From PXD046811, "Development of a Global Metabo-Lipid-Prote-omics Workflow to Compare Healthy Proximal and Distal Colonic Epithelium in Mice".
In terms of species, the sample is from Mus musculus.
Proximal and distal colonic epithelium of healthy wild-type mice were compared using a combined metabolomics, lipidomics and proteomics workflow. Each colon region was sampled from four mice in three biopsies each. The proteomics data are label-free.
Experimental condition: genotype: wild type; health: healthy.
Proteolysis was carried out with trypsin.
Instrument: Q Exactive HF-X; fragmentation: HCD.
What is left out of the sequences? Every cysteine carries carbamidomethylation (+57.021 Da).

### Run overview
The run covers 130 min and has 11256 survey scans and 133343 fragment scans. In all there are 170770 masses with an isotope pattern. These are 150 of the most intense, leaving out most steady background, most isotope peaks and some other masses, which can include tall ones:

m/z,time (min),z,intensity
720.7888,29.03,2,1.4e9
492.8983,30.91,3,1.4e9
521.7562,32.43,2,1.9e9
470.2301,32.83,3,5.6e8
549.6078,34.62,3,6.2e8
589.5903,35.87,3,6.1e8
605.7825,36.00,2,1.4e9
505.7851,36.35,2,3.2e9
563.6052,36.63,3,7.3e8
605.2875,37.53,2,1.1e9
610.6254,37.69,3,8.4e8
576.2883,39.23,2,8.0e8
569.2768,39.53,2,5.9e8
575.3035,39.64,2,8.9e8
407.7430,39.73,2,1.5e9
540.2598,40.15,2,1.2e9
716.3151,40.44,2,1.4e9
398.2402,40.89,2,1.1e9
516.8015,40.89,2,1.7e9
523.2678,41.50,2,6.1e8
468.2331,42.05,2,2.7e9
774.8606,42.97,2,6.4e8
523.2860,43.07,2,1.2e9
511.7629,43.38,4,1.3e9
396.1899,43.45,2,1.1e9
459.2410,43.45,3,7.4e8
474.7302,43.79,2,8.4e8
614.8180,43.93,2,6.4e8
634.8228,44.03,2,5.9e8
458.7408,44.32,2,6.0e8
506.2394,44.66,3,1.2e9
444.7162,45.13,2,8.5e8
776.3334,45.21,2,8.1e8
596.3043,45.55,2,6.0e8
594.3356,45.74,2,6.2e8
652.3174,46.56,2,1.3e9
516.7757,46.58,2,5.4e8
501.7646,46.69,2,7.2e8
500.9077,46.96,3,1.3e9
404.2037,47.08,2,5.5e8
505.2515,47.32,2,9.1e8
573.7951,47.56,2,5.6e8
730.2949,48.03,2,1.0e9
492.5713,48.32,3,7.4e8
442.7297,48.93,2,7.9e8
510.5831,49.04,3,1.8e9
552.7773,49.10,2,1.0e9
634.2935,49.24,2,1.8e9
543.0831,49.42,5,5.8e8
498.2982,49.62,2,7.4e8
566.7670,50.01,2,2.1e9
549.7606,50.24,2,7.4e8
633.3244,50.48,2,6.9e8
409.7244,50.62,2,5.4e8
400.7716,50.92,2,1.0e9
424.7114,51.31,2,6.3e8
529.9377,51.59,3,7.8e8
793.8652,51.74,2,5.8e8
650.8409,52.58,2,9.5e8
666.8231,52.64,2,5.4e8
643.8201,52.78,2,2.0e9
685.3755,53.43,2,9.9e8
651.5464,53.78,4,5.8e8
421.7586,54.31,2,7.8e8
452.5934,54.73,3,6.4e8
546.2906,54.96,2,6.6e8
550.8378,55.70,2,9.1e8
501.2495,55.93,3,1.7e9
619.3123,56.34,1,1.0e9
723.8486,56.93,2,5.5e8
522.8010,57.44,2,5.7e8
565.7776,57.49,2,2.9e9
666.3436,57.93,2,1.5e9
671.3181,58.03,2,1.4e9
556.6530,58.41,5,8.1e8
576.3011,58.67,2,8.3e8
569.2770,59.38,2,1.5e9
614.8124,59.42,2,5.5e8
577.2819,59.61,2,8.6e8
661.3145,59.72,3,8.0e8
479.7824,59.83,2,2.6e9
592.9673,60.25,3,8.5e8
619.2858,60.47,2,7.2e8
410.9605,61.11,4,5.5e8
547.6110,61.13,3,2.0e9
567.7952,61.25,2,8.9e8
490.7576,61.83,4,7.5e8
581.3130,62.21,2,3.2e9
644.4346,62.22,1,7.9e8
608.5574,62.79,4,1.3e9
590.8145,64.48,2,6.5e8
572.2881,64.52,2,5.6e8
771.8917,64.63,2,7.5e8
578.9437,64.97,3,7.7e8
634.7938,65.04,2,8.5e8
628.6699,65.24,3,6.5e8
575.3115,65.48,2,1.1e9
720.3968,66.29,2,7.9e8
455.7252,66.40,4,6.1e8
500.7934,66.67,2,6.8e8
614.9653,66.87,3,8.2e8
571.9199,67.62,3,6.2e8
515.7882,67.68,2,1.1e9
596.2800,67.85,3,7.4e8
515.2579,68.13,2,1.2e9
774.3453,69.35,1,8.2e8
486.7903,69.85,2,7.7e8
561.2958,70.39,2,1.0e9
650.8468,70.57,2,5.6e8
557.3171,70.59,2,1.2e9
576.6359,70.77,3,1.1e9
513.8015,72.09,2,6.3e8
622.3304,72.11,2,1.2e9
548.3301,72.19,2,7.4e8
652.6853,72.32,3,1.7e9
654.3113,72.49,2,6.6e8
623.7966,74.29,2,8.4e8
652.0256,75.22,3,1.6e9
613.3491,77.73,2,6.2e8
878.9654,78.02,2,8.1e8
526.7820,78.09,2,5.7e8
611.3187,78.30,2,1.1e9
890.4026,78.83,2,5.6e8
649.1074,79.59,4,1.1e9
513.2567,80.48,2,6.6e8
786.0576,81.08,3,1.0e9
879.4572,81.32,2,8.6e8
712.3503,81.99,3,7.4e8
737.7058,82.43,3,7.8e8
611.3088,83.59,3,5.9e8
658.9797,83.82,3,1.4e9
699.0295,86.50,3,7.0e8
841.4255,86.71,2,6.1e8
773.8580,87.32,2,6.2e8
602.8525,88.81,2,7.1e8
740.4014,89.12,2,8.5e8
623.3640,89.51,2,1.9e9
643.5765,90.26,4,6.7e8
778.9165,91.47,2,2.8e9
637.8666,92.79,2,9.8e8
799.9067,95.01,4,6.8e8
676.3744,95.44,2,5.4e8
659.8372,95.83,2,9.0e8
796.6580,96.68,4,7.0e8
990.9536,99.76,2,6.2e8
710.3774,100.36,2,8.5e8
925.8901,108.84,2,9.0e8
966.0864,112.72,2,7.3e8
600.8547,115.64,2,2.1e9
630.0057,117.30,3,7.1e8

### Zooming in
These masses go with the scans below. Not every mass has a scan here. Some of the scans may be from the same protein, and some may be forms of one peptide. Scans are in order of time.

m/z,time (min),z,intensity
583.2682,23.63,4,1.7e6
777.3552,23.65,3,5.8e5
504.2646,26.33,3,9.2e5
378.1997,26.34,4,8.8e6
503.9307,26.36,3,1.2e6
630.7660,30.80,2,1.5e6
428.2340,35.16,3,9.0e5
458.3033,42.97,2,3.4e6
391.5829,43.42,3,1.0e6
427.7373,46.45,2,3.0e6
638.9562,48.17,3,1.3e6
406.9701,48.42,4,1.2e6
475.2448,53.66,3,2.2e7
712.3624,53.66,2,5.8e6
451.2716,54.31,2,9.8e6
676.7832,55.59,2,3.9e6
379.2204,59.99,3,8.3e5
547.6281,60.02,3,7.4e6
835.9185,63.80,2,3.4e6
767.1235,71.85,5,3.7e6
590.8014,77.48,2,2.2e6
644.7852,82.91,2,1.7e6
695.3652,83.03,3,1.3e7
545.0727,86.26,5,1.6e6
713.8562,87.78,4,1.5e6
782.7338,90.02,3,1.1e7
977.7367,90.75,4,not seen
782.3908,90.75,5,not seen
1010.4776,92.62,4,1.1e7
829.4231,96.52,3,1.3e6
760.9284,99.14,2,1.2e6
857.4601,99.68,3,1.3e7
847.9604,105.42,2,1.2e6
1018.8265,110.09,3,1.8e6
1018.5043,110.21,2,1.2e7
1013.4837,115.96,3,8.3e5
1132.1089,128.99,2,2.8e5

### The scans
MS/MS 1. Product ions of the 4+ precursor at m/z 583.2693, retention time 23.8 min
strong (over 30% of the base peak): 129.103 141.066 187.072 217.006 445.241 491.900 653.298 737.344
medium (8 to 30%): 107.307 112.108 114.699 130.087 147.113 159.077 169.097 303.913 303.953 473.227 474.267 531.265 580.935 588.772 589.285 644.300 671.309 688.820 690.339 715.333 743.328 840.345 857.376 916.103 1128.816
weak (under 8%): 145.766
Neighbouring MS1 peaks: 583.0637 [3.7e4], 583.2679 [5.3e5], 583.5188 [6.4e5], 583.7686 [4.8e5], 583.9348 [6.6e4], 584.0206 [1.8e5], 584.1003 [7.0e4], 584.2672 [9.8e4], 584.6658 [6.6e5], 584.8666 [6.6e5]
Peak annotations:
| m/z | ion |
|---|---|
| 737.344 | y14^2 |
| 129.103 | y1-18 |
| 187.072 | b2 |
| 653.298 | y12^2 |
| 491.900 | y14^3 |
| 445.241 | y8^2 |
| 589.285 | y5 |
| 715.333 | y21^3 |
| 159.077 | a2 |
| 857.376 | b9 |
| 688.820 | y13^2 |
| 690.339 | y6 |
| 644.300 | y12-18^2 |
| 743.328 | b8 |
| 130.087 | y1-17 |
| 840.345 | b9-17 |
| 531.265 | y10^2 |
| 588.772 | y11^2 |
| 169.097 | internal-PA |
| 147.113 | y1 |
| 474.267 | y4 |
ID: ADAGKDANNPAEN(+0.98)GDAKTDQAQK [0.98]

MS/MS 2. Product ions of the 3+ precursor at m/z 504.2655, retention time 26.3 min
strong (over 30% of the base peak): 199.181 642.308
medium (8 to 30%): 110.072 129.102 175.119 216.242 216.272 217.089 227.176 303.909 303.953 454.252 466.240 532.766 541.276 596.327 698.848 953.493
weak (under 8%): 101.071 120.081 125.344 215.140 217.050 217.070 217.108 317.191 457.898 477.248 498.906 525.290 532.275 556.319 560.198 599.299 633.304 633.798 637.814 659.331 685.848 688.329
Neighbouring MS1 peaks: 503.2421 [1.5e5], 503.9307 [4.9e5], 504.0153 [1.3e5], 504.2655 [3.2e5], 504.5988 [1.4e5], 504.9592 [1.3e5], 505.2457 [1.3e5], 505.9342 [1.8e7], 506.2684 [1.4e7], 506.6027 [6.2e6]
Peak annotations:
| m/z | ion |
|---|---|
| 642.308 | y12^2 |
| 199.181 | a2 |
| 698.848 | y13^2 |
| 532.766 | y10-17^2 |
| 596.327 | y6 |
| 227.176 | b2 |
| 454.252 | y4 |
| 110.072 | immonium H |
| 541.276 | y10^2 |
| 953.493 | y9 |
| 175.119 | y1 |
| 525.290 | y5 |
| 633.798 | y12-17^2 |
| 477.248 | y9^2 |
| 317.191 | y3 |
| 532.275 | y10-18^2 |
| 101.071 | immonium Q |
| 633.304 | y12-18^2 |
| 659.331 | b13-18^2 |
ID: LLSDQNDKAAHAAR with an M+1 precursor [0.99]

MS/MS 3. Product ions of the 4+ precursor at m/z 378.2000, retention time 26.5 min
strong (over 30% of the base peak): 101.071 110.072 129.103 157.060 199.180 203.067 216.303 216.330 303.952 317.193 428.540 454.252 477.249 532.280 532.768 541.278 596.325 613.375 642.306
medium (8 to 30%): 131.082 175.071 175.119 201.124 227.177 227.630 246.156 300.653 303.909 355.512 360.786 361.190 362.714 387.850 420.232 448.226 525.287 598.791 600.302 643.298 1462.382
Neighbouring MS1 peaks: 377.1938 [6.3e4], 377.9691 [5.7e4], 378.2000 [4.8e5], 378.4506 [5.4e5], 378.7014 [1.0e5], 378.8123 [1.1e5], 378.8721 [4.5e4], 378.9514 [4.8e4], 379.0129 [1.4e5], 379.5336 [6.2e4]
Peak annotations:
| m/z | ion |
|---|---|
| 199.180 | a2 |
| 428.540 | y12^3 |
| 642.306 | y12^2 |
| 532.768 | y10-17^2 |
| 596.325 | y6 |
| 317.193 | y3 |
| 477.249 | y9^2 |
| 203.067 | internal-SD |
| 101.071 | immonium Q |
| 454.252 | y4 |
| 110.072 | immonium H |
| 541.278 | y10^2 |
| 598.791 | y11^2 |
| 362.714 | y7^2 |
| 227.630 | y4^2 |
| 525.287 | y5 |
| 175.071 | internal-SD-28 |
| 361.190 | y10^3 |
| 175.119 | y1 |
| 227.177 | b2 |
| 246.156 | y2 |
| 201.124 | internal-LS |
| 420.232 | y8^2 |
ID: LLSDQNDKAAHAAR [0.99]

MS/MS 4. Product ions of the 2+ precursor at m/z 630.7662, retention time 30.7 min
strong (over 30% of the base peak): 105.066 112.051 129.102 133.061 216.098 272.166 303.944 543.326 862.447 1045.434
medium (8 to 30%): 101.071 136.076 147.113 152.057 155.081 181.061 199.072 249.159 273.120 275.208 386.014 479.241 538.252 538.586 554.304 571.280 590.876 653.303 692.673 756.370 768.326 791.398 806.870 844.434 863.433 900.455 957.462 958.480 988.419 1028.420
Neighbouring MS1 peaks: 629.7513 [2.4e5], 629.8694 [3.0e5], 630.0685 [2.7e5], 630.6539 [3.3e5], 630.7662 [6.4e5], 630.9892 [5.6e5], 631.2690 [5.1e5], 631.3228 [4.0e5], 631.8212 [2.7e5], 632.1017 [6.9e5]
Peak annotations:
| m/z | ion |
|---|---|
| 1045.434 | y10 |
| 216.098 | b2 |
| 133.061 | y1 |
| 1028.420 | y10-17 |
| 136.076 | immonium Y |
| 988.419 | y9 |
| 199.072 | b2-17 |
| 768.326 | y7 |
| 101.071 | immonium Q |
| 273.120 | b3 |
| 653.303 | y6 |
ID: SQGGYDRYSGGN [0.85]

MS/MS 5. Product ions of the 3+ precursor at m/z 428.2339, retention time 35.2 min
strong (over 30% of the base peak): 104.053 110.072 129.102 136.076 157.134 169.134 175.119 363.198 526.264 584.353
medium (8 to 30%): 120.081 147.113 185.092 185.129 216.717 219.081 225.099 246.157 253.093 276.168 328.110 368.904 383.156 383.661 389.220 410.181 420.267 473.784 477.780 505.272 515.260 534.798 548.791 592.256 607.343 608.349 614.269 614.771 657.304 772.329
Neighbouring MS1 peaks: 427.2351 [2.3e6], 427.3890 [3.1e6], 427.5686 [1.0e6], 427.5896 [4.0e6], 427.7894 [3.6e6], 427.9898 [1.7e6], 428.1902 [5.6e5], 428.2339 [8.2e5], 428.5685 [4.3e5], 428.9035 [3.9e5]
Peak annotations:
| m/z | ion |
|---|---|
| 584.353 | b5 |
| 175.119 | y1 |
| 246.157 | y2 |
| 515.260 | y5 |
ID: RILSNPSGPDAR [0.90]

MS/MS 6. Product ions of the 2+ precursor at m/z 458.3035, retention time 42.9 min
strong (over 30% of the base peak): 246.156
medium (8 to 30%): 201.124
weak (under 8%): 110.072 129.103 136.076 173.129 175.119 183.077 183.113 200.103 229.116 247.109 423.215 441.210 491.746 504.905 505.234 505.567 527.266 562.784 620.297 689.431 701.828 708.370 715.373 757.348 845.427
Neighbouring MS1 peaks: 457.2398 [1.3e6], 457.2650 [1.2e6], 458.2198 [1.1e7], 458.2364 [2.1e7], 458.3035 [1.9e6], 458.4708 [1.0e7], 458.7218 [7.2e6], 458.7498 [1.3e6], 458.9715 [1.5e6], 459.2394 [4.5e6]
Peak annotations:
| m/z | ion |
|---|---|
| 175.119 | y1 |
| 689.431 | y6 |
ID: LITTALKR [0.90]

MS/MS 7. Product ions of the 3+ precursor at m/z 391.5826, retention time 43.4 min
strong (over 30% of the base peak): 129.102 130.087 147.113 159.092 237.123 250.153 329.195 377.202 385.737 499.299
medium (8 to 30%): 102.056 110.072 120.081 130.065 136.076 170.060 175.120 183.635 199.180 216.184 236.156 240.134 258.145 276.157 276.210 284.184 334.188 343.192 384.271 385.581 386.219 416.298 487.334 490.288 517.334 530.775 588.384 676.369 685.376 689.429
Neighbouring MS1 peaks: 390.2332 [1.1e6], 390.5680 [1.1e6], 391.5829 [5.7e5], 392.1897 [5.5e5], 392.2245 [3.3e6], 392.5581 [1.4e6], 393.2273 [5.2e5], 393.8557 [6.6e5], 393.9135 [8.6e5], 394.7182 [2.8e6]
Peak annotations:
| m/z | ion |
|---|---|
| 258.145 | b2 |
| 240.134 | b2-18 |
| 175.120 | y1 |
| 385.581 | precursor-18^3 |
| 487.334 | y4 |
| 102.056 | a1 |
| 689.429 | y6 |
| 416.298 | y3 |
| 588.384 | y5 |
ID: EKLITTALKR [0.98]
Another precursor seems to contribute: RKVDWLTEK, charge 3, m/z 392.22; its peaks: y1 147.113, y2 276.157, y3 377.202, b3 384.271, y4 490.288, b4 499.299, y5 676.369, b5 685.376

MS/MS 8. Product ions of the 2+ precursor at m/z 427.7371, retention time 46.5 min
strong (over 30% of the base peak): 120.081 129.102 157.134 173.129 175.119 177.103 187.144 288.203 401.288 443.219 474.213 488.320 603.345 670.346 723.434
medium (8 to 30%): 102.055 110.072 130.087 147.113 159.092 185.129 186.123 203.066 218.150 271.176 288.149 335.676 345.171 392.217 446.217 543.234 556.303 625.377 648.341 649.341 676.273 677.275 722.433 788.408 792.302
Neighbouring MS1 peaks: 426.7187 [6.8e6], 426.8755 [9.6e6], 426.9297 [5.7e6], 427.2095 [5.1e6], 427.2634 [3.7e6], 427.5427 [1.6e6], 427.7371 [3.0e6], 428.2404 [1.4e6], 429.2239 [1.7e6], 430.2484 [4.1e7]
Peak annotations:
| m/z | ion |
|---|---|
| 175.119 | y1 |
| 670.346 | y5 |
| 157.134 | a2 |
| 443.219 | y3 |
| 185.129 | b2 |
| 556.303 | y4 |
| 110.072 | immonium H |
| 271.176 | a3 |
| 335.676 | y5^2 |
| 392.217 | y6^2 |
ID: ALNLHMR [0.99]
Another precursor seems to contribute: RMGESDDSILR, charge 3, m/z 426.88; its peaks: b2 288.149, y2 288.203, b3 345.171, y3 401.288, b4 474.213, y4 488.320, y5 603.345, b6 676.273

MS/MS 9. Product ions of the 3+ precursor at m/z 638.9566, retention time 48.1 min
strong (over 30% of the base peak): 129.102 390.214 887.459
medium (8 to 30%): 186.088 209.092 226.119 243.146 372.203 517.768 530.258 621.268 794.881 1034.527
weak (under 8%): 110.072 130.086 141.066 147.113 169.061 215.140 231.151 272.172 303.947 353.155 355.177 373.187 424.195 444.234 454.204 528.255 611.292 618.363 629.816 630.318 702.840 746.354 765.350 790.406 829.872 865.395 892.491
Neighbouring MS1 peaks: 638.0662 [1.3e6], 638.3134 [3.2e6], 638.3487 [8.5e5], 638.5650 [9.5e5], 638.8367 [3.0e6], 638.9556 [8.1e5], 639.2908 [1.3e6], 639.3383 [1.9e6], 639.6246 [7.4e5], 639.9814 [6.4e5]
Peak annotations:
| m/z | ion |
|---|---|
| 129.102 | y1-18 |
| 186.088 | b2 |
| 147.113 | y1 |
| 110.072 | immonium H |
| 865.395 | y14^2 |
| 765.350 | y12^2 |
| 829.872 | y13^2 |
| 169.061 | b2-17 |
| 130.086 | y1-17 |
ID: ANAEEMTKYHSDDYIK [0.90]

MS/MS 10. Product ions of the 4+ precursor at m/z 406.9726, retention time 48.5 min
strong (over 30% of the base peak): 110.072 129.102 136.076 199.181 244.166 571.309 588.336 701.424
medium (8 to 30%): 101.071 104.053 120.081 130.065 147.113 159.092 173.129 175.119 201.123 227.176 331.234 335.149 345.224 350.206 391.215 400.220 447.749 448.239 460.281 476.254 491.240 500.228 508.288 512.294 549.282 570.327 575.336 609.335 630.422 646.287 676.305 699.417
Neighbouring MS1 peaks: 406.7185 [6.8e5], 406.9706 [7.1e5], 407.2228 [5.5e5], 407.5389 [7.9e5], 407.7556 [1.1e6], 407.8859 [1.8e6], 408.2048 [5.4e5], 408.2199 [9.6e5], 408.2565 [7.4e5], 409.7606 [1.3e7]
Peak annotations:
| m/z | ion |
|---|---|
| 110.072 | immonium H |
| 136.076 | immonium Y |
| 391.215 | b7-18^2 |
| 175.119 | y1 |
| 448.239 | y3 |
| 400.220 | b7^2 |
| 549.282 | y4 |
| 335.149 | y2 |
| 575.336 | b5 |
ID: RAPHLHSLYTLCR with an M+1 precursor [0.99]

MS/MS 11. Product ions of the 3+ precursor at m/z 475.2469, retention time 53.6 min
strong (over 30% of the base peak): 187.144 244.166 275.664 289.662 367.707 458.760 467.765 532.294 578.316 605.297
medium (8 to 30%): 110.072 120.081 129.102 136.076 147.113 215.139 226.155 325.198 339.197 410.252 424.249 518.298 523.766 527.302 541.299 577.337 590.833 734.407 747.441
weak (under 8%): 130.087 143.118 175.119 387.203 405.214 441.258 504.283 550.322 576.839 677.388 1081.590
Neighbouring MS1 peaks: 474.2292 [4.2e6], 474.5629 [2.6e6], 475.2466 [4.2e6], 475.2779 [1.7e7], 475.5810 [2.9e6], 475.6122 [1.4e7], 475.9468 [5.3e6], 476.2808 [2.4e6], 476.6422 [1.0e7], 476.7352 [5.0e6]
Peak annotations:
| m/z | ion |
|---|---|
| 605.297 | y10^2 |
| 187.144 | a2 |
| 523.766 | y9^2 |
| 136.076 | immonium Y |
| 215.139 | b2 |
| 175.119 | y1 |
ID: TLYESELADARR [0.90]
Another precursor seems to contribute: LRNGHVGISFVPK, charge 3, m/z 475.28; its peaks: y1 147.113, y2 244.166, b4 441.258, y5 577.337, b5 578.316, b6 677.388, b7 734.407, y7 747.441, b10 1081.590

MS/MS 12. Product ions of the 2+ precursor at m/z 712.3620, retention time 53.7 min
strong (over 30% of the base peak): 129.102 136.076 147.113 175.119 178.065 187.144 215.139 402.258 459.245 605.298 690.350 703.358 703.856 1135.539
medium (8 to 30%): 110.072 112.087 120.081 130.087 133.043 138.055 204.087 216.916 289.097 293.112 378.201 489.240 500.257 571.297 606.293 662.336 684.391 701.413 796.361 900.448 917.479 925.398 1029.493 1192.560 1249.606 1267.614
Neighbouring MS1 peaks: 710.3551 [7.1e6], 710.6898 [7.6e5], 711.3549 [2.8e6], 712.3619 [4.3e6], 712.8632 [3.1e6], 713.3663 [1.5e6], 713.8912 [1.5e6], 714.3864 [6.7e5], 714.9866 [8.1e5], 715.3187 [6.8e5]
The same neutral mass as scan 11, in a different charge state and at about the same time. Recurring here: that scan's b2, y1 and y10^2.
Peak annotations:
| m/z | ion |
|---|---|
| 402.258 | y3 |
| 187.144 | a2 |
| 175.119 | y1 |
| 605.298 | y10^2 |
| 215.139 | b2 |
| 136.076 | immonium Y |
| 459.245 | y8^2 |
| 703.856 | precursor-17^2 |
| 703.358 | precursor-18^2 |
| 900.448 | y8-17 |
| 1192.560 | y10-17 |
| 1249.606 | b11 |
| 293.112 | internal-YE |
| 378.201 | b3 |
| 571.297 | y5-17 |
| 112.087 | immonium R-17 |
| 701.413 | y6 |
| 1029.493 | y9-17 |
| 917.479 | y8 |
| 489.240 | b4-18 |
| 500.257 | y4-17 |
ID: TLYESELADARR [0.99]

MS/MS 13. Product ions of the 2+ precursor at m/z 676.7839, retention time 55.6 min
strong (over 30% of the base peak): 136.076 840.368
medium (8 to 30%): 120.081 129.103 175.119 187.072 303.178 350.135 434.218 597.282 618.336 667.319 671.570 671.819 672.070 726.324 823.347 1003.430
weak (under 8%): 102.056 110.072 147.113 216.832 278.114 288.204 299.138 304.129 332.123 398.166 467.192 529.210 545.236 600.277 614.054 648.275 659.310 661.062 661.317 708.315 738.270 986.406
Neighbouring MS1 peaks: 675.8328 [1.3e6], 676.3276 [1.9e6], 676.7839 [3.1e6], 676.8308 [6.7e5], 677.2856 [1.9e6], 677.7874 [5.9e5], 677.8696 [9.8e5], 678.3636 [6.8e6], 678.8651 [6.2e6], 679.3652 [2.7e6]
Peak annotations:
| m/z | ion |
|---|---|
| 136.076 | immonium Y |
| 840.368 | y6 |
| 1003.430 | y7 |
| 175.119 | y1 |
| 597.282 | y4 |
| 726.324 | y5 |
| 434.218 | y3 |
| 350.135 | b3 |
| 187.072 | b2 |
| 303.178 | y2 |
| 823.347 | y6-17 |
| 738.270 | b6-18 |
| 278.114 | internal-YN |
| 986.406 | y7-17 |
| 332.123 | b3-18 |
| 708.315 | y5-18 |
| 102.056 | a1 |
ID: EGYYNEYMQR [0.99]

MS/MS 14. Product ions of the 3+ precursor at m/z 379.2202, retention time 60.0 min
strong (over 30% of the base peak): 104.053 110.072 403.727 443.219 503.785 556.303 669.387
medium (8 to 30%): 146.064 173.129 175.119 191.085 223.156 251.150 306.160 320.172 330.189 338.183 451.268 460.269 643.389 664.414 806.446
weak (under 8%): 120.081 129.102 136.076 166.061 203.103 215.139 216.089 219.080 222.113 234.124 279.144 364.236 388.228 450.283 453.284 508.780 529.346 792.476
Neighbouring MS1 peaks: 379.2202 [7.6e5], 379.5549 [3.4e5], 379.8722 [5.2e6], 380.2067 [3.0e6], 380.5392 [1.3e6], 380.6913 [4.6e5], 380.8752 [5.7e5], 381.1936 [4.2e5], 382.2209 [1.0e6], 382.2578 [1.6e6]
Peak annotations:
| m/z | ion |
|---|---|
| 175.119 | y1 |
| 664.414 | y5 |
| 203.103 | a2 |
| 120.081 | immonium F |
| 450.283 | y3 |
| 388.228 | y6-17^2 |
| 792.476 | y6 |
| 453.284 | y7^2 |
ID: TEIQTIFKR [0.90]
Another precursor seems to contribute: MSIHLIHMR, charge 3, m/z 379.87; its peaks: b2 219.080, y2 306.160, y3 443.219, y4 556.303, y5 669.387, y6 806.446

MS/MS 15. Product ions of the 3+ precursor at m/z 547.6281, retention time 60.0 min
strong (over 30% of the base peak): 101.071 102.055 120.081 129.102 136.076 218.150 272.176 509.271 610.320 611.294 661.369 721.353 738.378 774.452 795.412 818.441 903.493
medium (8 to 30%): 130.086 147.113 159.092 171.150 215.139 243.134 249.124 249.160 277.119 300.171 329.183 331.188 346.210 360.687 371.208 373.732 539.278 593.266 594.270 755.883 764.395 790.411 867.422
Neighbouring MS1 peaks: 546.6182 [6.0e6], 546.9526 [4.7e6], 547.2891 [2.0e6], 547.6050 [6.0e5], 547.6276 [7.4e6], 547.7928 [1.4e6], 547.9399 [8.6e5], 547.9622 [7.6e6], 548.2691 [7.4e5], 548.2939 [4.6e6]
Peak annotations:
| m/z | ion |
|---|---|
| 661.369 | b5 |
| 136.076 | immonium Y |
| 610.320 | y5 |
| 774.452 | b6 |
| 102.055 | immonium E |
| 903.493 | b7 |
| 509.271 | y4 |
| 738.378 | y6 |
| 721.353 | y6-17 |
| 101.071 | immonium Q |
| 129.102 | y1-18 |
| 218.150 | y2 |
| 147.113 | y1 |
| 249.160 | a2 |
| 764.395 | y12^2 |
| 329.183 | y3-17 |
| 360.687 | y6-18^2 |
| 346.210 | y3 |
| 755.883 | y12-17^2 |
| 215.139 | internal-EL-28 |
| 243.134 | internal-EL |
| 130.086 | y1-17 |
| 331.188 | b5^2 |
| 867.422 | y7 |
ID: LYRVELEQTYQAK [0.99]

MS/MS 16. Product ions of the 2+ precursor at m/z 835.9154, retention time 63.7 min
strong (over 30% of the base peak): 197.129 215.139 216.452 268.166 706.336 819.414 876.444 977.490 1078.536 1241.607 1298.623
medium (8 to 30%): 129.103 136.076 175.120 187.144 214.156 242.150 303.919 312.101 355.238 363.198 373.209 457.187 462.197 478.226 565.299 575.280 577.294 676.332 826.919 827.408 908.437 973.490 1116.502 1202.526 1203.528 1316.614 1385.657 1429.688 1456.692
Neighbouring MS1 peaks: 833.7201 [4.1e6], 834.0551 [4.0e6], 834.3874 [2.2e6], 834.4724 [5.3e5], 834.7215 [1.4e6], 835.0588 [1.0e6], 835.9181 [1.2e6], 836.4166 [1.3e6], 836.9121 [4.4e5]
Peak annotations:
| m/z | ion |
|---|---|
| 1078.536 | y10 |
| 876.444 | y8 |
| 977.490 | y9 |
| 197.129 | b2-18 |
| 706.336 | y6 |
| 215.139 | b2 |
| 1298.623 | y12 |
| 268.166 | b3-18 |
| 819.414 | y7 |
| 1241.607 | y11 |
| 187.144 | a2 |
| 363.198 | y3 |
| 1385.657 | y13 |
| 478.226 | y4 |
| 1456.692 | y14 |
| 577.294 | y5 |
| 136.076 | immonium Y |
| 827.408 | precursor-17^2 |
| 175.120 | y1 |
| 373.209 | b4 |
| 575.280 | b6-18 |
| 676.332 | b7-18 |
ID: ITASGYTTGIEVDSTR [0.99]

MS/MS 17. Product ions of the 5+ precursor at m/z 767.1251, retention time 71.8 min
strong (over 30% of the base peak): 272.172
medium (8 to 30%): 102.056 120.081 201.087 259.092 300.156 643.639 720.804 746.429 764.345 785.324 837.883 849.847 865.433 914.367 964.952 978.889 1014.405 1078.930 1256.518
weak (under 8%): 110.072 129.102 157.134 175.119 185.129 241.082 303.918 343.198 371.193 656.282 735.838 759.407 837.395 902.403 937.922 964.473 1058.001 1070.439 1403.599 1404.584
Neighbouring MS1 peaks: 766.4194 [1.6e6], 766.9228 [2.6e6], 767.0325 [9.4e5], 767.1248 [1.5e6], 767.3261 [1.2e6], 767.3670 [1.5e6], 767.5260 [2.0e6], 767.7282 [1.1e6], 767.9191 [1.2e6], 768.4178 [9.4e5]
Peak annotations:
| m/z | ion |
|---|---|
| 272.172 | y2 |
| 120.081 | immonium F |
| 102.056 | immonium E |
| 978.889 | b17^2 |
| 914.367 | b16^2 |
| 849.847 | b15^2 |
| 764.345 | y13^2 |
| 785.324 | b14^2 |
| 1078.930 | b19^2 |
| 837.883 | y14^2 |
| 720.804 | b13^2 |
| 1014.405 | b18^2 |
| 259.092 | internal-EE |
| 201.087 | internal-EA |
| 902.403 | y15^2 |
| 656.282 | b12^2 |
| 241.082 | internal-EE-18 |
| 937.922 | y16^2 |
| 837.395 | y7 |
| 110.072 | immonium H |
| 735.838 | y12^2 |
| 175.119 | y1 |
ID: HSSVQGREN(+0.98)GEEEEEEEAEFGEEDLFHQQGDPR with an M+1 precursor [0.85] / HSSVQ(+0.98)GRENGEEEEEEEAEFGEEDLFHQQGDPR with an M+1 precursor [0.05]

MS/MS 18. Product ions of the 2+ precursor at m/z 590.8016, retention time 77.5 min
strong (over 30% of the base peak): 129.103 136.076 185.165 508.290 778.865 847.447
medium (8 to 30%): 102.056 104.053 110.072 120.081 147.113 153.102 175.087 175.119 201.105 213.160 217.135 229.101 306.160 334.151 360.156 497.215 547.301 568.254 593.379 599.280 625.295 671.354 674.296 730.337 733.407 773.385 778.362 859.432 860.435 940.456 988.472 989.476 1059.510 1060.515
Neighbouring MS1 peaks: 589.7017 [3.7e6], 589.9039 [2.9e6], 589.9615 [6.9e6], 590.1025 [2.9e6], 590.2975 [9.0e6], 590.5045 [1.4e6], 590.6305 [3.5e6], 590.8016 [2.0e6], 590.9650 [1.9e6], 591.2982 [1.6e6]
Peak annotations:
| m/z | ion |
|---|---|
| 847.447 | y7 |
| 120.081 | immonium F |
| 104.053 | immonium M |
| 175.119 | y1 |
| 306.160 | a2 |
| 989.476 | b8-18+i |
| 988.472 | b8-18 |
| 733.407 | y6 |
| 547.301 | y4 |
| 334.151 | b2 |
ID: FWNSVMIQR [0.99]
Another precursor seems to contribute: LVPFDHAESTYGLYR, charge 3, m/z 589.96; its peaks: b2 213.160, y4 508.290, y5 671.354, y7 859.432, y9 1059.510

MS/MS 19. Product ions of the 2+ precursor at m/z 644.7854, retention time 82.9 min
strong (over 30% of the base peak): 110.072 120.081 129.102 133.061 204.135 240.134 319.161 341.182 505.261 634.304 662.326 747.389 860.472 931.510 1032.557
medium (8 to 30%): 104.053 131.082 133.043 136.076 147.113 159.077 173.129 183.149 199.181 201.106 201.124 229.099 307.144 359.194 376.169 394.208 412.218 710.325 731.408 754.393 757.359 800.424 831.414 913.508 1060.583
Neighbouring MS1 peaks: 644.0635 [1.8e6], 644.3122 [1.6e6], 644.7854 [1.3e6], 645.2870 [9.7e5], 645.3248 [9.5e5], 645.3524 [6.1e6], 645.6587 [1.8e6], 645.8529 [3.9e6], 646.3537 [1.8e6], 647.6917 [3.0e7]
Peak annotations:
| m/z | ion |
|---|---|
| 110.072 | immonium H |
| 133.061 | y1 |
| 104.053 | immonium M |
| 710.325 | b6 |
ID: HGTDLWIDSMN [0.45]

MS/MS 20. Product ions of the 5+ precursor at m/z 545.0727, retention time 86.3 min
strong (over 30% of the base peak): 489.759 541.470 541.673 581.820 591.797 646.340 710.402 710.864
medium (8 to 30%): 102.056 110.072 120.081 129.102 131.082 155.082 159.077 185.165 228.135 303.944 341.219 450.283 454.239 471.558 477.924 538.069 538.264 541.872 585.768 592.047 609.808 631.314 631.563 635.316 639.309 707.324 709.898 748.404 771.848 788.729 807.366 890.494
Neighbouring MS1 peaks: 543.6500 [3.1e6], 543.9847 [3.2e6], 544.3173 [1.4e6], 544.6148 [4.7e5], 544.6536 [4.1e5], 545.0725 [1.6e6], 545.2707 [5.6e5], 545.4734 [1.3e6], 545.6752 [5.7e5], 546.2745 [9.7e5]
Peak annotations:
| m/z | ion |
|---|---|
| 489.759 | y8^2 |
| 581.820 | y10^2 |
| 710.864 | y12^2 |
| 646.340 | y11^2 |
| 541.673 | precursor-17^5 |
| 541.470 | precursor-18^5 |
| 120.081 | immonium F |
| 454.239 | y7^2 |
| 771.848 | b14-17^2 |
| 585.768 | b11-18^2 |
| 541.872 | precursor-17^5+i |
| 788.729 | y20^3 |
| 159.077 | internal-AS |
| 807.366 | b15-17^2 |
| 131.082 | internal-AS-28 |
| 102.056 | immonium E |
| 707.324 | b13-17^2 |
| 110.072 | immonium H |
| 450.283 | y3 |
ID: QASAAENHIHELEEALAGERDKFR [0.90]

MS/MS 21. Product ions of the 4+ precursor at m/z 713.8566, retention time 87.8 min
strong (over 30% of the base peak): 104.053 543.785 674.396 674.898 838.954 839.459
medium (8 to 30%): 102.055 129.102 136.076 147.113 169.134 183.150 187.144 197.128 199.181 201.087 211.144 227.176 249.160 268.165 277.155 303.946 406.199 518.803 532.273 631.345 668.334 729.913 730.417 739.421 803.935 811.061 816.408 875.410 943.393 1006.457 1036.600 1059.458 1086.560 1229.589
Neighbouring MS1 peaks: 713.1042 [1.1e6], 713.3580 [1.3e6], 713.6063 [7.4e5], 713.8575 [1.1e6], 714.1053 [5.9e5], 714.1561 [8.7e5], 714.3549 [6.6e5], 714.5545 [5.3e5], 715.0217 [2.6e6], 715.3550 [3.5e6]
Peak annotations:
| m/z | ion |
|---|---|
| 674.898 | y12^2+i |
| 674.396 | y12^2 |
| 839.459 | y15^2+i |
| 104.053 | immonium M |
| 838.954 | y15^2 |
| 136.076 | immonium Y |
| 129.102 | y1-18 |
| 249.160 | a2 |
| 943.393 | b7 |
| 1036.600 | y9 |
| 268.165 | y7^3 |
| 730.417 | y13-18^2+i |
| 102.055 | immonium E |
| 729.913 | y13-18^2 |
| 668.334 | b5 |
| 147.113 | y1 |
| 277.155 | b2 |
| 406.199 | b3 |
| 518.803 | y9^2 |
ID: YIEYVCDMVAEEPITPHSKPMLVK with an M+3 precursor [0.90]

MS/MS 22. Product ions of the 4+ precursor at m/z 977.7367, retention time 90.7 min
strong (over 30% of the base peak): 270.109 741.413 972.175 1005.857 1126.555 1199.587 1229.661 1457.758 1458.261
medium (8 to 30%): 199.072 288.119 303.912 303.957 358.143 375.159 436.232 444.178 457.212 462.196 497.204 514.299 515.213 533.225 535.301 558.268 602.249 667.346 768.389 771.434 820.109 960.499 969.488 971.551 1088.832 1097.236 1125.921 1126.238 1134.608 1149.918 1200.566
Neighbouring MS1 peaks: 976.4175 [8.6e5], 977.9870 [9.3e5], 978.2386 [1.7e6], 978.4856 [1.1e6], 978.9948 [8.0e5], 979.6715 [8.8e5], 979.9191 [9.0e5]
Peak annotations:
| m/z | ion |
|---|---|
| 972.175 | y27^3 |
| 1229.661 | y23^2 |
| 1458.261 | y27^2+i |
| 1005.857 | y28^3 |
| 270.109 | b3-18 |
| 1457.758 | y27^2 |
| 741.413 | y14^2 |
| 820.109 | y23^3 |
| 515.213 | b6-18 |
| 514.299 | y5 |
| 771.434 | y8 |
| 533.225 | b6 |
| 358.143 | internal-PEM |
| 199.072 | b2-18 |
| 457.212 | internal-PEMV |
| 288.119 | b3 |
| 971.551 | y10 |
| 1134.608 | y11 |
ID: DTASSASCLTPEMVPEVHAISKDPLHYSIVSAPAAQK [0.90]

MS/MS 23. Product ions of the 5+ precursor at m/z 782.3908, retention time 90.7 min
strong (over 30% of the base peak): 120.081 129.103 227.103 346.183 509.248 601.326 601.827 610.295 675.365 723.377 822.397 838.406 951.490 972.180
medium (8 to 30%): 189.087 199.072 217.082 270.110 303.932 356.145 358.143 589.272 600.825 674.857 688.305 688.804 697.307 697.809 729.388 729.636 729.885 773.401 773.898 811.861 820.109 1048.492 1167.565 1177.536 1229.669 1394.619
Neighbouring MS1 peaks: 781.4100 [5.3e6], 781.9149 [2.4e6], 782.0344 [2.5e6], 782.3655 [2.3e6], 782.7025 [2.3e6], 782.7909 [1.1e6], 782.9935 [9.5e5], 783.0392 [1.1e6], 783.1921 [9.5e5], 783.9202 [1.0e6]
The same neutral mass as scan 22, at another charge and at about the same time. Shared peaks include scan 22's y23^2, y23^3 and y27^3.
Peak annotations:
| m/z | ion |
|---|---|
| 972.180 | y27^3 |
| 129.103 | y1-18 |
| 217.082 | b2 |
| 199.072 | b2-18 |
| 1229.669 | y23^2 |
| 189.087 | a2 |
| 270.110 | b3-18 |
| 820.109 | y23^3 |
ID: DTASSASCLTPEMVPEVHAISKDPLHYSIVSAPAAQK [0.60]
Another precursor seems to contribute: KPGMFFNPEESELDLTYGNR, charge 3, m/z 782.03; its peaks: y3 346.183, y4 509.248, y5 610.295, y6 723.377, b7 822.397, y7 838.406, y8 951.490, b9 1048.492, y10 1167.565, b10 1177.536

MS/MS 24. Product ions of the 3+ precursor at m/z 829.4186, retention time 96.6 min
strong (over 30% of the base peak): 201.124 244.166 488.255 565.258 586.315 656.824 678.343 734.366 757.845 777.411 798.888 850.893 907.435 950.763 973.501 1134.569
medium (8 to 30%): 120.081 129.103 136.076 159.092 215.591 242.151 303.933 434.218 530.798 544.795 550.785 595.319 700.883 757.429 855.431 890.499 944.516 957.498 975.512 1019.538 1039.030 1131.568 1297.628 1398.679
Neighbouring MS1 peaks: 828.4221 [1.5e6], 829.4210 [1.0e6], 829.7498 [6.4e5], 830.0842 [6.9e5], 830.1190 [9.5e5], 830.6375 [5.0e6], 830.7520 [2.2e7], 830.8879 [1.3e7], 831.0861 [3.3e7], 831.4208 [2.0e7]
Peak annotations:
| m/z | ion |
|---|---|
| 488.255 | b8^2 |
| 798.888 | b13^2 |
| 678.343 | y5 |
| 777.411 | y6 |
| 586.315 | b10-18^2 |
| 734.366 | b12^2 |
| 565.258 | y4 |
| 1134.569 | y9 |
| 957.498 | b8-18 |
| 544.795 | b9^2 |
| 890.499 | y7 |
| 136.076 | immonium Y |
| 975.512 | b8 |
| 595.319 | b10^2 |
| 855.431 | b14^2 |
| 1297.628 | y10 |
| 1398.679 | y11 |
| 1019.538 | y8 |
| 434.218 | y3 |
ID: RIPIHNEDITYDELVLMMQR [0.90]

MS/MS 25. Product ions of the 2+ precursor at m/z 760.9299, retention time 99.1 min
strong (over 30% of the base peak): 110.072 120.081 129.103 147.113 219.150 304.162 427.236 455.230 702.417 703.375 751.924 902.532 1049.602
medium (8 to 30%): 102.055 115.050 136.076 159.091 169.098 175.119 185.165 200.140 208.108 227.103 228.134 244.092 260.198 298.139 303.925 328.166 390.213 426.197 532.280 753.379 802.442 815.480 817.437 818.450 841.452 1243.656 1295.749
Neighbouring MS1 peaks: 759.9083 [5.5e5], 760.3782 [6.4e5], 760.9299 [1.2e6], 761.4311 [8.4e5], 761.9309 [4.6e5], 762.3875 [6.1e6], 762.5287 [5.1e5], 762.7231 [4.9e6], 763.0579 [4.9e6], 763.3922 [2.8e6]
Peak annotations:
| m/z | ion |
|---|---|
| 751.924 | precursor-18^2 |
| 120.081 | immonium F |
| 902.532 | y9 |
| 1049.602 | y10 |
| 129.103 | y1-18 |
| 455.230 | b4-17 |
| 702.417 | y7 |
| 147.113 | y1 |
| 260.198 | y2 |
| 208.108 | b2-18 |
| 200.140 | internal-QV-28 |
| 1295.749 | y12 |
| 228.134 | internal-QV |
| 1243.656 | b12-18 |
ID: QPFVFSLGTGQVIK [0.90]

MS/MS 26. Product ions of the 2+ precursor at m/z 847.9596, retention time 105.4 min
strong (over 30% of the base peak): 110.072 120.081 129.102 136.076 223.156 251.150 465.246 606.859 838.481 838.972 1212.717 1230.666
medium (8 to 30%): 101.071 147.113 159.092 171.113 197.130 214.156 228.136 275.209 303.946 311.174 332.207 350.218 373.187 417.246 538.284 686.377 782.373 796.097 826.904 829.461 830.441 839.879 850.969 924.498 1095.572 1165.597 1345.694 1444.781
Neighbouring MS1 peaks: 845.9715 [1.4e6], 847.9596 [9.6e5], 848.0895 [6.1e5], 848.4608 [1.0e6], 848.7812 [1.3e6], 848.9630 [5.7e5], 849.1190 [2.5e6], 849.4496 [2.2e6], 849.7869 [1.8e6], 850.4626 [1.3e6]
Peak annotations:
| m/z | ion |
|---|---|
| 251.150 | b2 |
| 110.072 | immonium H |
| 223.156 | a2 |
| 129.102 | y1-18 |
| 465.246 | b4 |
| 1230.666 | y11 |
| 120.081 | immonium F |
| 1444.781 | y13 |
| 332.207 | b3-18 |
| 350.218 | b3 |
| 1345.694 | y12 |
| 147.113 | y1 |
| 417.246 | y4 |
| 1165.597 | b10 |
| 101.071 | immonium Q |
ID: HLVDPIDDIFLAAQK [0.90]

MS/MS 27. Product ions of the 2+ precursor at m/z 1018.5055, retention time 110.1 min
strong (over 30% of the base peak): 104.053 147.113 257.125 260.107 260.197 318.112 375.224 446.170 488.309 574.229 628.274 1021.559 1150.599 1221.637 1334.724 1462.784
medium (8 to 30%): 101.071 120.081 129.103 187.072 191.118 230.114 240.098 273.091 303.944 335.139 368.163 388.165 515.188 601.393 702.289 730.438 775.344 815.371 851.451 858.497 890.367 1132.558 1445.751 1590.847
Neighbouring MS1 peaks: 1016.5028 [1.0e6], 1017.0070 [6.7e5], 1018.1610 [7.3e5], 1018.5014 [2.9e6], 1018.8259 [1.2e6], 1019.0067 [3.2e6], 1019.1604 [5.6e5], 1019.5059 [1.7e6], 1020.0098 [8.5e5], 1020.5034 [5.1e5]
Peak annotations:
| m/z | ion |
|---|---|
| 1221.637 | y10 |
| 1334.724 | y11 |
| 1150.599 | y9 |
| 104.053 | immonium M |
| 375.224 | y3 |
| 260.107 | internal-MQ |
| 1021.559 | y8 |
| 257.125 | internal-QQ |
| 260.197 | y2 |
| 318.112 | b3 |
| 488.309 | y4 |
| 574.229 | b5 |
| 147.113 | y1 |
| 446.170 | b4 |
| 1462.784 | y12 |
| 601.393 | y5 |
| 702.289 | b6 |
| 815.371 | b7 |
| 187.072 | b2 |
| 101.071 | immonium Q |
| 730.438 | y6 |
| 858.497 | y7 |
| 129.103 | y1-18 |
| 1590.847 | y13 |
| 388.165 | internal-MQQ |
| 1445.751 | y12-17 |
ID: DAMQQQLAEYQELLDIK [0.99]

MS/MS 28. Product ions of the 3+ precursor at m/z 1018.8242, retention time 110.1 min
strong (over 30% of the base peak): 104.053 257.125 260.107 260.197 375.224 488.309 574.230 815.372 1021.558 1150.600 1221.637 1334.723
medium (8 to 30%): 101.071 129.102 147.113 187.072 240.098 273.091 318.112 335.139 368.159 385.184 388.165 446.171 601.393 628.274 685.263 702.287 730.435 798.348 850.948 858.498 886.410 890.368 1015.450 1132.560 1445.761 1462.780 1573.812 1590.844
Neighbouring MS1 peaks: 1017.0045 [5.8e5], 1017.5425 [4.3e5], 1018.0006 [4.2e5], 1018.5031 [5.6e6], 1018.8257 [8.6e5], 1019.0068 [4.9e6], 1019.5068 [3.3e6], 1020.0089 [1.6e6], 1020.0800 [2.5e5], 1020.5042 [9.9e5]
Relative to scan 27, the neutral mass is about 1018.45 Da heavier. Shared peaks include that scan's y6, y7, y8, y9, y10, y11, y12 and y13.
Peak annotations:
| m/z | ion |
|---|---|
| 1221.637 | y10 |
| 1334.723 | y11 |
| 1150.600 | y9 |
| 375.224 | y3 |
| 1021.558 | y8 |
| 260.107 | internal-MQ |
| 104.053 | immonium M |
| 260.197 | y2 |
| 488.309 | y4 |
| 257.125 | internal-QQ |
| 1462.780 | y12 |
| 446.171 | internal-DAMQ |
| 318.112 | internal-DAM |
| 147.113 | y1 |
| 601.393 | y5 |
| 850.948 | y14-18^2 |
| 858.498 | y7 |
| 1590.844 | y13 |
| 730.435 | y6 |
| 187.072 | internal-DA |
| 101.071 | immonium Q |
| 240.098 | b2-18 |
| 1445.761 | y12-17 |
| 388.165 | internal-MQQ |
| 385.184 | internal-QQQ |
| 1573.812 | y13-17 |
| 129.102 | y1-18 |
ID: EQEM(+15.99)TEVRDAMQQQLAEYQELLDIK [0.75] / EQEMTEVRDAM(+15.99)QQQLAEYQELLDIK [0.25]
The peaks do not settle the modification site.

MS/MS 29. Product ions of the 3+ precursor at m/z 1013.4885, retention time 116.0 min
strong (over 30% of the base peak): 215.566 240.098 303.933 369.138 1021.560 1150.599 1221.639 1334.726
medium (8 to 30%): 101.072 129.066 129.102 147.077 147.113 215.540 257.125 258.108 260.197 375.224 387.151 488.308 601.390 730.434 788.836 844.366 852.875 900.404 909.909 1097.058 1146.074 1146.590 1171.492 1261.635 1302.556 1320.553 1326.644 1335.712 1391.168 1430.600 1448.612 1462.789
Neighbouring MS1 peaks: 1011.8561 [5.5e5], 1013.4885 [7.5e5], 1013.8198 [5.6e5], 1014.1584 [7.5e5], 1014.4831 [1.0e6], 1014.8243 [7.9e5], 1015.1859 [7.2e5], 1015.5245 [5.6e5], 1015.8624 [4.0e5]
Compared with scan 27, this peptide measures about 1002.45 Da heavier. Recurring here: that scan's y4, y5, y6, y8, y9, y10, y11 and y12. Shifted by that mass: that scan's b3 to 1320.553 (b11 here), b4 to 1448.612 (b12 here).
Peak annotations:
| m/z | ion |
|---|---|
| 1221.639 | y10 |
| 240.098 | b2-18 |
| 1150.599 | y9 |
| 1021.560 | y8 |
| 1334.726 | y11 |
| 369.138 | b3-18 |
| 260.197 | y2 |
| 375.224 | y3 |
| 257.125 | internal-QQ |
| 387.151 | b3 |
| 258.108 | b2 |
| 1320.553 | b11 |
| 1448.612 | b12 |
| 147.113 | y1 |
| 101.072 | immonium Q |
| 852.875 | b14^2 |
| 1146.074 | y19^2 |
| 488.308 | y4 |
| 1302.556 | b11-18 |
| 900.404 | b15-18^2 |
| 1171.492 | b10-18 |
| 1430.600 | b12-18 |
| 1391.168 | y23^2 |
| 730.434 | y6 |
| 1326.644 | y22^2 |
| 788.836 | b13^2 |
| 601.390 | y5 |
| 844.366 | b14-17^2 |
| 1462.789 | y12 |
| 129.102 | y1-18 |
ID: EQEMTEVRDAMQQQLAEYQELLDIK [0.99]

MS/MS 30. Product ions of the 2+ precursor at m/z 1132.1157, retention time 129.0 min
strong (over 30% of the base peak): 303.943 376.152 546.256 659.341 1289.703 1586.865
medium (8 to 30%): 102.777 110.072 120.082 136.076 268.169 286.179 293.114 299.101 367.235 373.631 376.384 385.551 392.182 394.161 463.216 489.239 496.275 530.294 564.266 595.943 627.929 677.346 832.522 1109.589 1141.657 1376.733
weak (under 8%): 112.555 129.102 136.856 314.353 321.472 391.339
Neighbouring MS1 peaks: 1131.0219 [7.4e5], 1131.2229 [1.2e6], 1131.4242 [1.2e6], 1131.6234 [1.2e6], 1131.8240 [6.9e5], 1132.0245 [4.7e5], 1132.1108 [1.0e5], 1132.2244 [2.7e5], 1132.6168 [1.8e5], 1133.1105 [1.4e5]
Peak annotations:
| m/z | ion |
|---|---|
| 1586.865 | y15 |
| 546.256 | b5-18 |
| 1289.703 | y12 |
| 659.341 | b6-18 |
| 376.152 | internal-YET-18 |
| 564.266 | b5 |
| 136.076 | immonium Y |
| 1376.733 | y13 |
| 293.114 | internal-YE |
| 392.182 | internal-VYE |
| 677.346 | b6 |
| 463.216 | b4 |
| 832.522 | y7 |
| 394.161 | internal-YET |
| 120.082 | immonium F |
| 129.102 | y1-18 |
ID: AVYETIPLSPGMGDLLQFIAK [0.90]

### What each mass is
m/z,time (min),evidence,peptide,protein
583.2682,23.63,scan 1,ADAGKDANNPAEN(+0.98)GDAKTDQAQK,Hmgn2
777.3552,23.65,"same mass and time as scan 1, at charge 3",ADAGKDANNPAEN(+0.98)GDAKTDQAQK,Hmgn2
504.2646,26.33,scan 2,LLSDQNDKAAHAAR with an M+1 precursor,Lmnb2
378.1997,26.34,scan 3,LLSDQNDKAAHAAR,Lmnb2
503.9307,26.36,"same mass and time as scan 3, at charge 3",LLSDQNDKAAHAAR,Lmnb2
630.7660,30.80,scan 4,SQGGYDRYSGGN,Rbm3
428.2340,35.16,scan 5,RILSNPSGPDAR,Phospho1
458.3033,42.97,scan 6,LITTALKR,Dhrs4
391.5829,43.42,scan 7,EKLITTALKR,Dhrs4
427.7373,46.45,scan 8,ALNLHMR,Dglucy
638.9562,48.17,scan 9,ANAEEMTKYHSDDYIK,Hdac1
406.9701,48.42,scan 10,RAPHLHSLYTLCR with an M+1 precursor,Gak
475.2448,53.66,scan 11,TLYESELADARR,Lmnb2
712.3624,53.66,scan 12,TLYESELADARR,Lmnb2
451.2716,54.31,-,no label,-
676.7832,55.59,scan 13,EGYYNEYMQR,Phospho1
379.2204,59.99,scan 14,TEIQTIFKR,Arfgap2
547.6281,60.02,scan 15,LYRVELEQTYQAK,Lmnb2
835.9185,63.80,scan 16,ITASGYTTGIEVDSTR,Dtx3l
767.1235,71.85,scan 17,HSSVQGREN(+0.98)GEEEEEEEAEFGEEDLFHQQGDPR with an M+1 precursor,Lmnb2
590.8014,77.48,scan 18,FWNSVMIQR,Chchd7
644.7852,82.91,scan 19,HGTDLWIDSMN (only a guess),"Arfgap2, if the peptide is right"
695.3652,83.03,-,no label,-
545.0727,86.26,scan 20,QASAAENHIHELEEALAGERDKFR,Lmnb2
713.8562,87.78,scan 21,YIEYVCDMVAEEPITPHSKPMLVK with an M+3 precursor,Gak
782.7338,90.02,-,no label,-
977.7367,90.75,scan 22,DTASSASCLTPEMVPEVHAISKDPLHYSIVSAPAAQK,Dglucy
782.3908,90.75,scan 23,DTASSASCLTPEMVPEVHAISKDPLHYSIVSAPAAQK (uncertain),"Dglucy, if the peptide is right"
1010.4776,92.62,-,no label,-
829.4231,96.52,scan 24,RIPIHNEDITYDELVLMMQR,Tfg
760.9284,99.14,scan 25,QPFVFSLGTGQVIK,Fkbp2
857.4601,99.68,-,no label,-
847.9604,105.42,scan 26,HLVDPIDDIFLAAQK,Dglucy
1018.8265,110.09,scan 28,EQEM(+15.99)TEVRDAMQQQLAEYQELLDIK (site uncertain),Lmnb2
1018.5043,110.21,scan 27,DAMQQQLAEYQELLDIK,Lmnb2
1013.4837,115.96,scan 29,EQEMTEVRDAMQQQLAEYQELLDIK,Lmnb2
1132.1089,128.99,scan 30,AVYETIPLSPGMGDLLQFIAK,Phospho1

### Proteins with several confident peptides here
- Scans 2, 3, 11, 12, 15, 17, 20, 27, 28 and 29: 7 peptides of Lamin-B2 (Lmnb2, P21619). These scans cover residues 72-83, 251-263, 269-282, 305-328, 335-359 and 555-587 of its 596 residues.
- Scans 5, 13 and 30: 3 peptides of Phosphoethanolamine/phosphocholine phosphatase (Phospho1, Q8R2H9). These scans cover residues 65-74, 91-111 and 144-155 of its 267 residues.
- Scans 6 and 7: 2 peptides of Dehydrogenase/reductase SDR family member 4 (Dhrs4, Q99LB2). These scans cover residues 98-107 of its 279 residues.
- Scans 8, 22 and 26: 3 peptides of D-glutamate cyclase, mitochondrial (Dglucy, Q8BH86). These scans cover residues 259-295, 380-386 and 456-470 of its 617 residues. Scan 23 may belong here too.
- Scans 10 and 21: 2 peptides of Cyclin-G-associated kinase (Gak, Q99KY4). These scans cover residues 476-488 and 553-576 of its 1305 residues.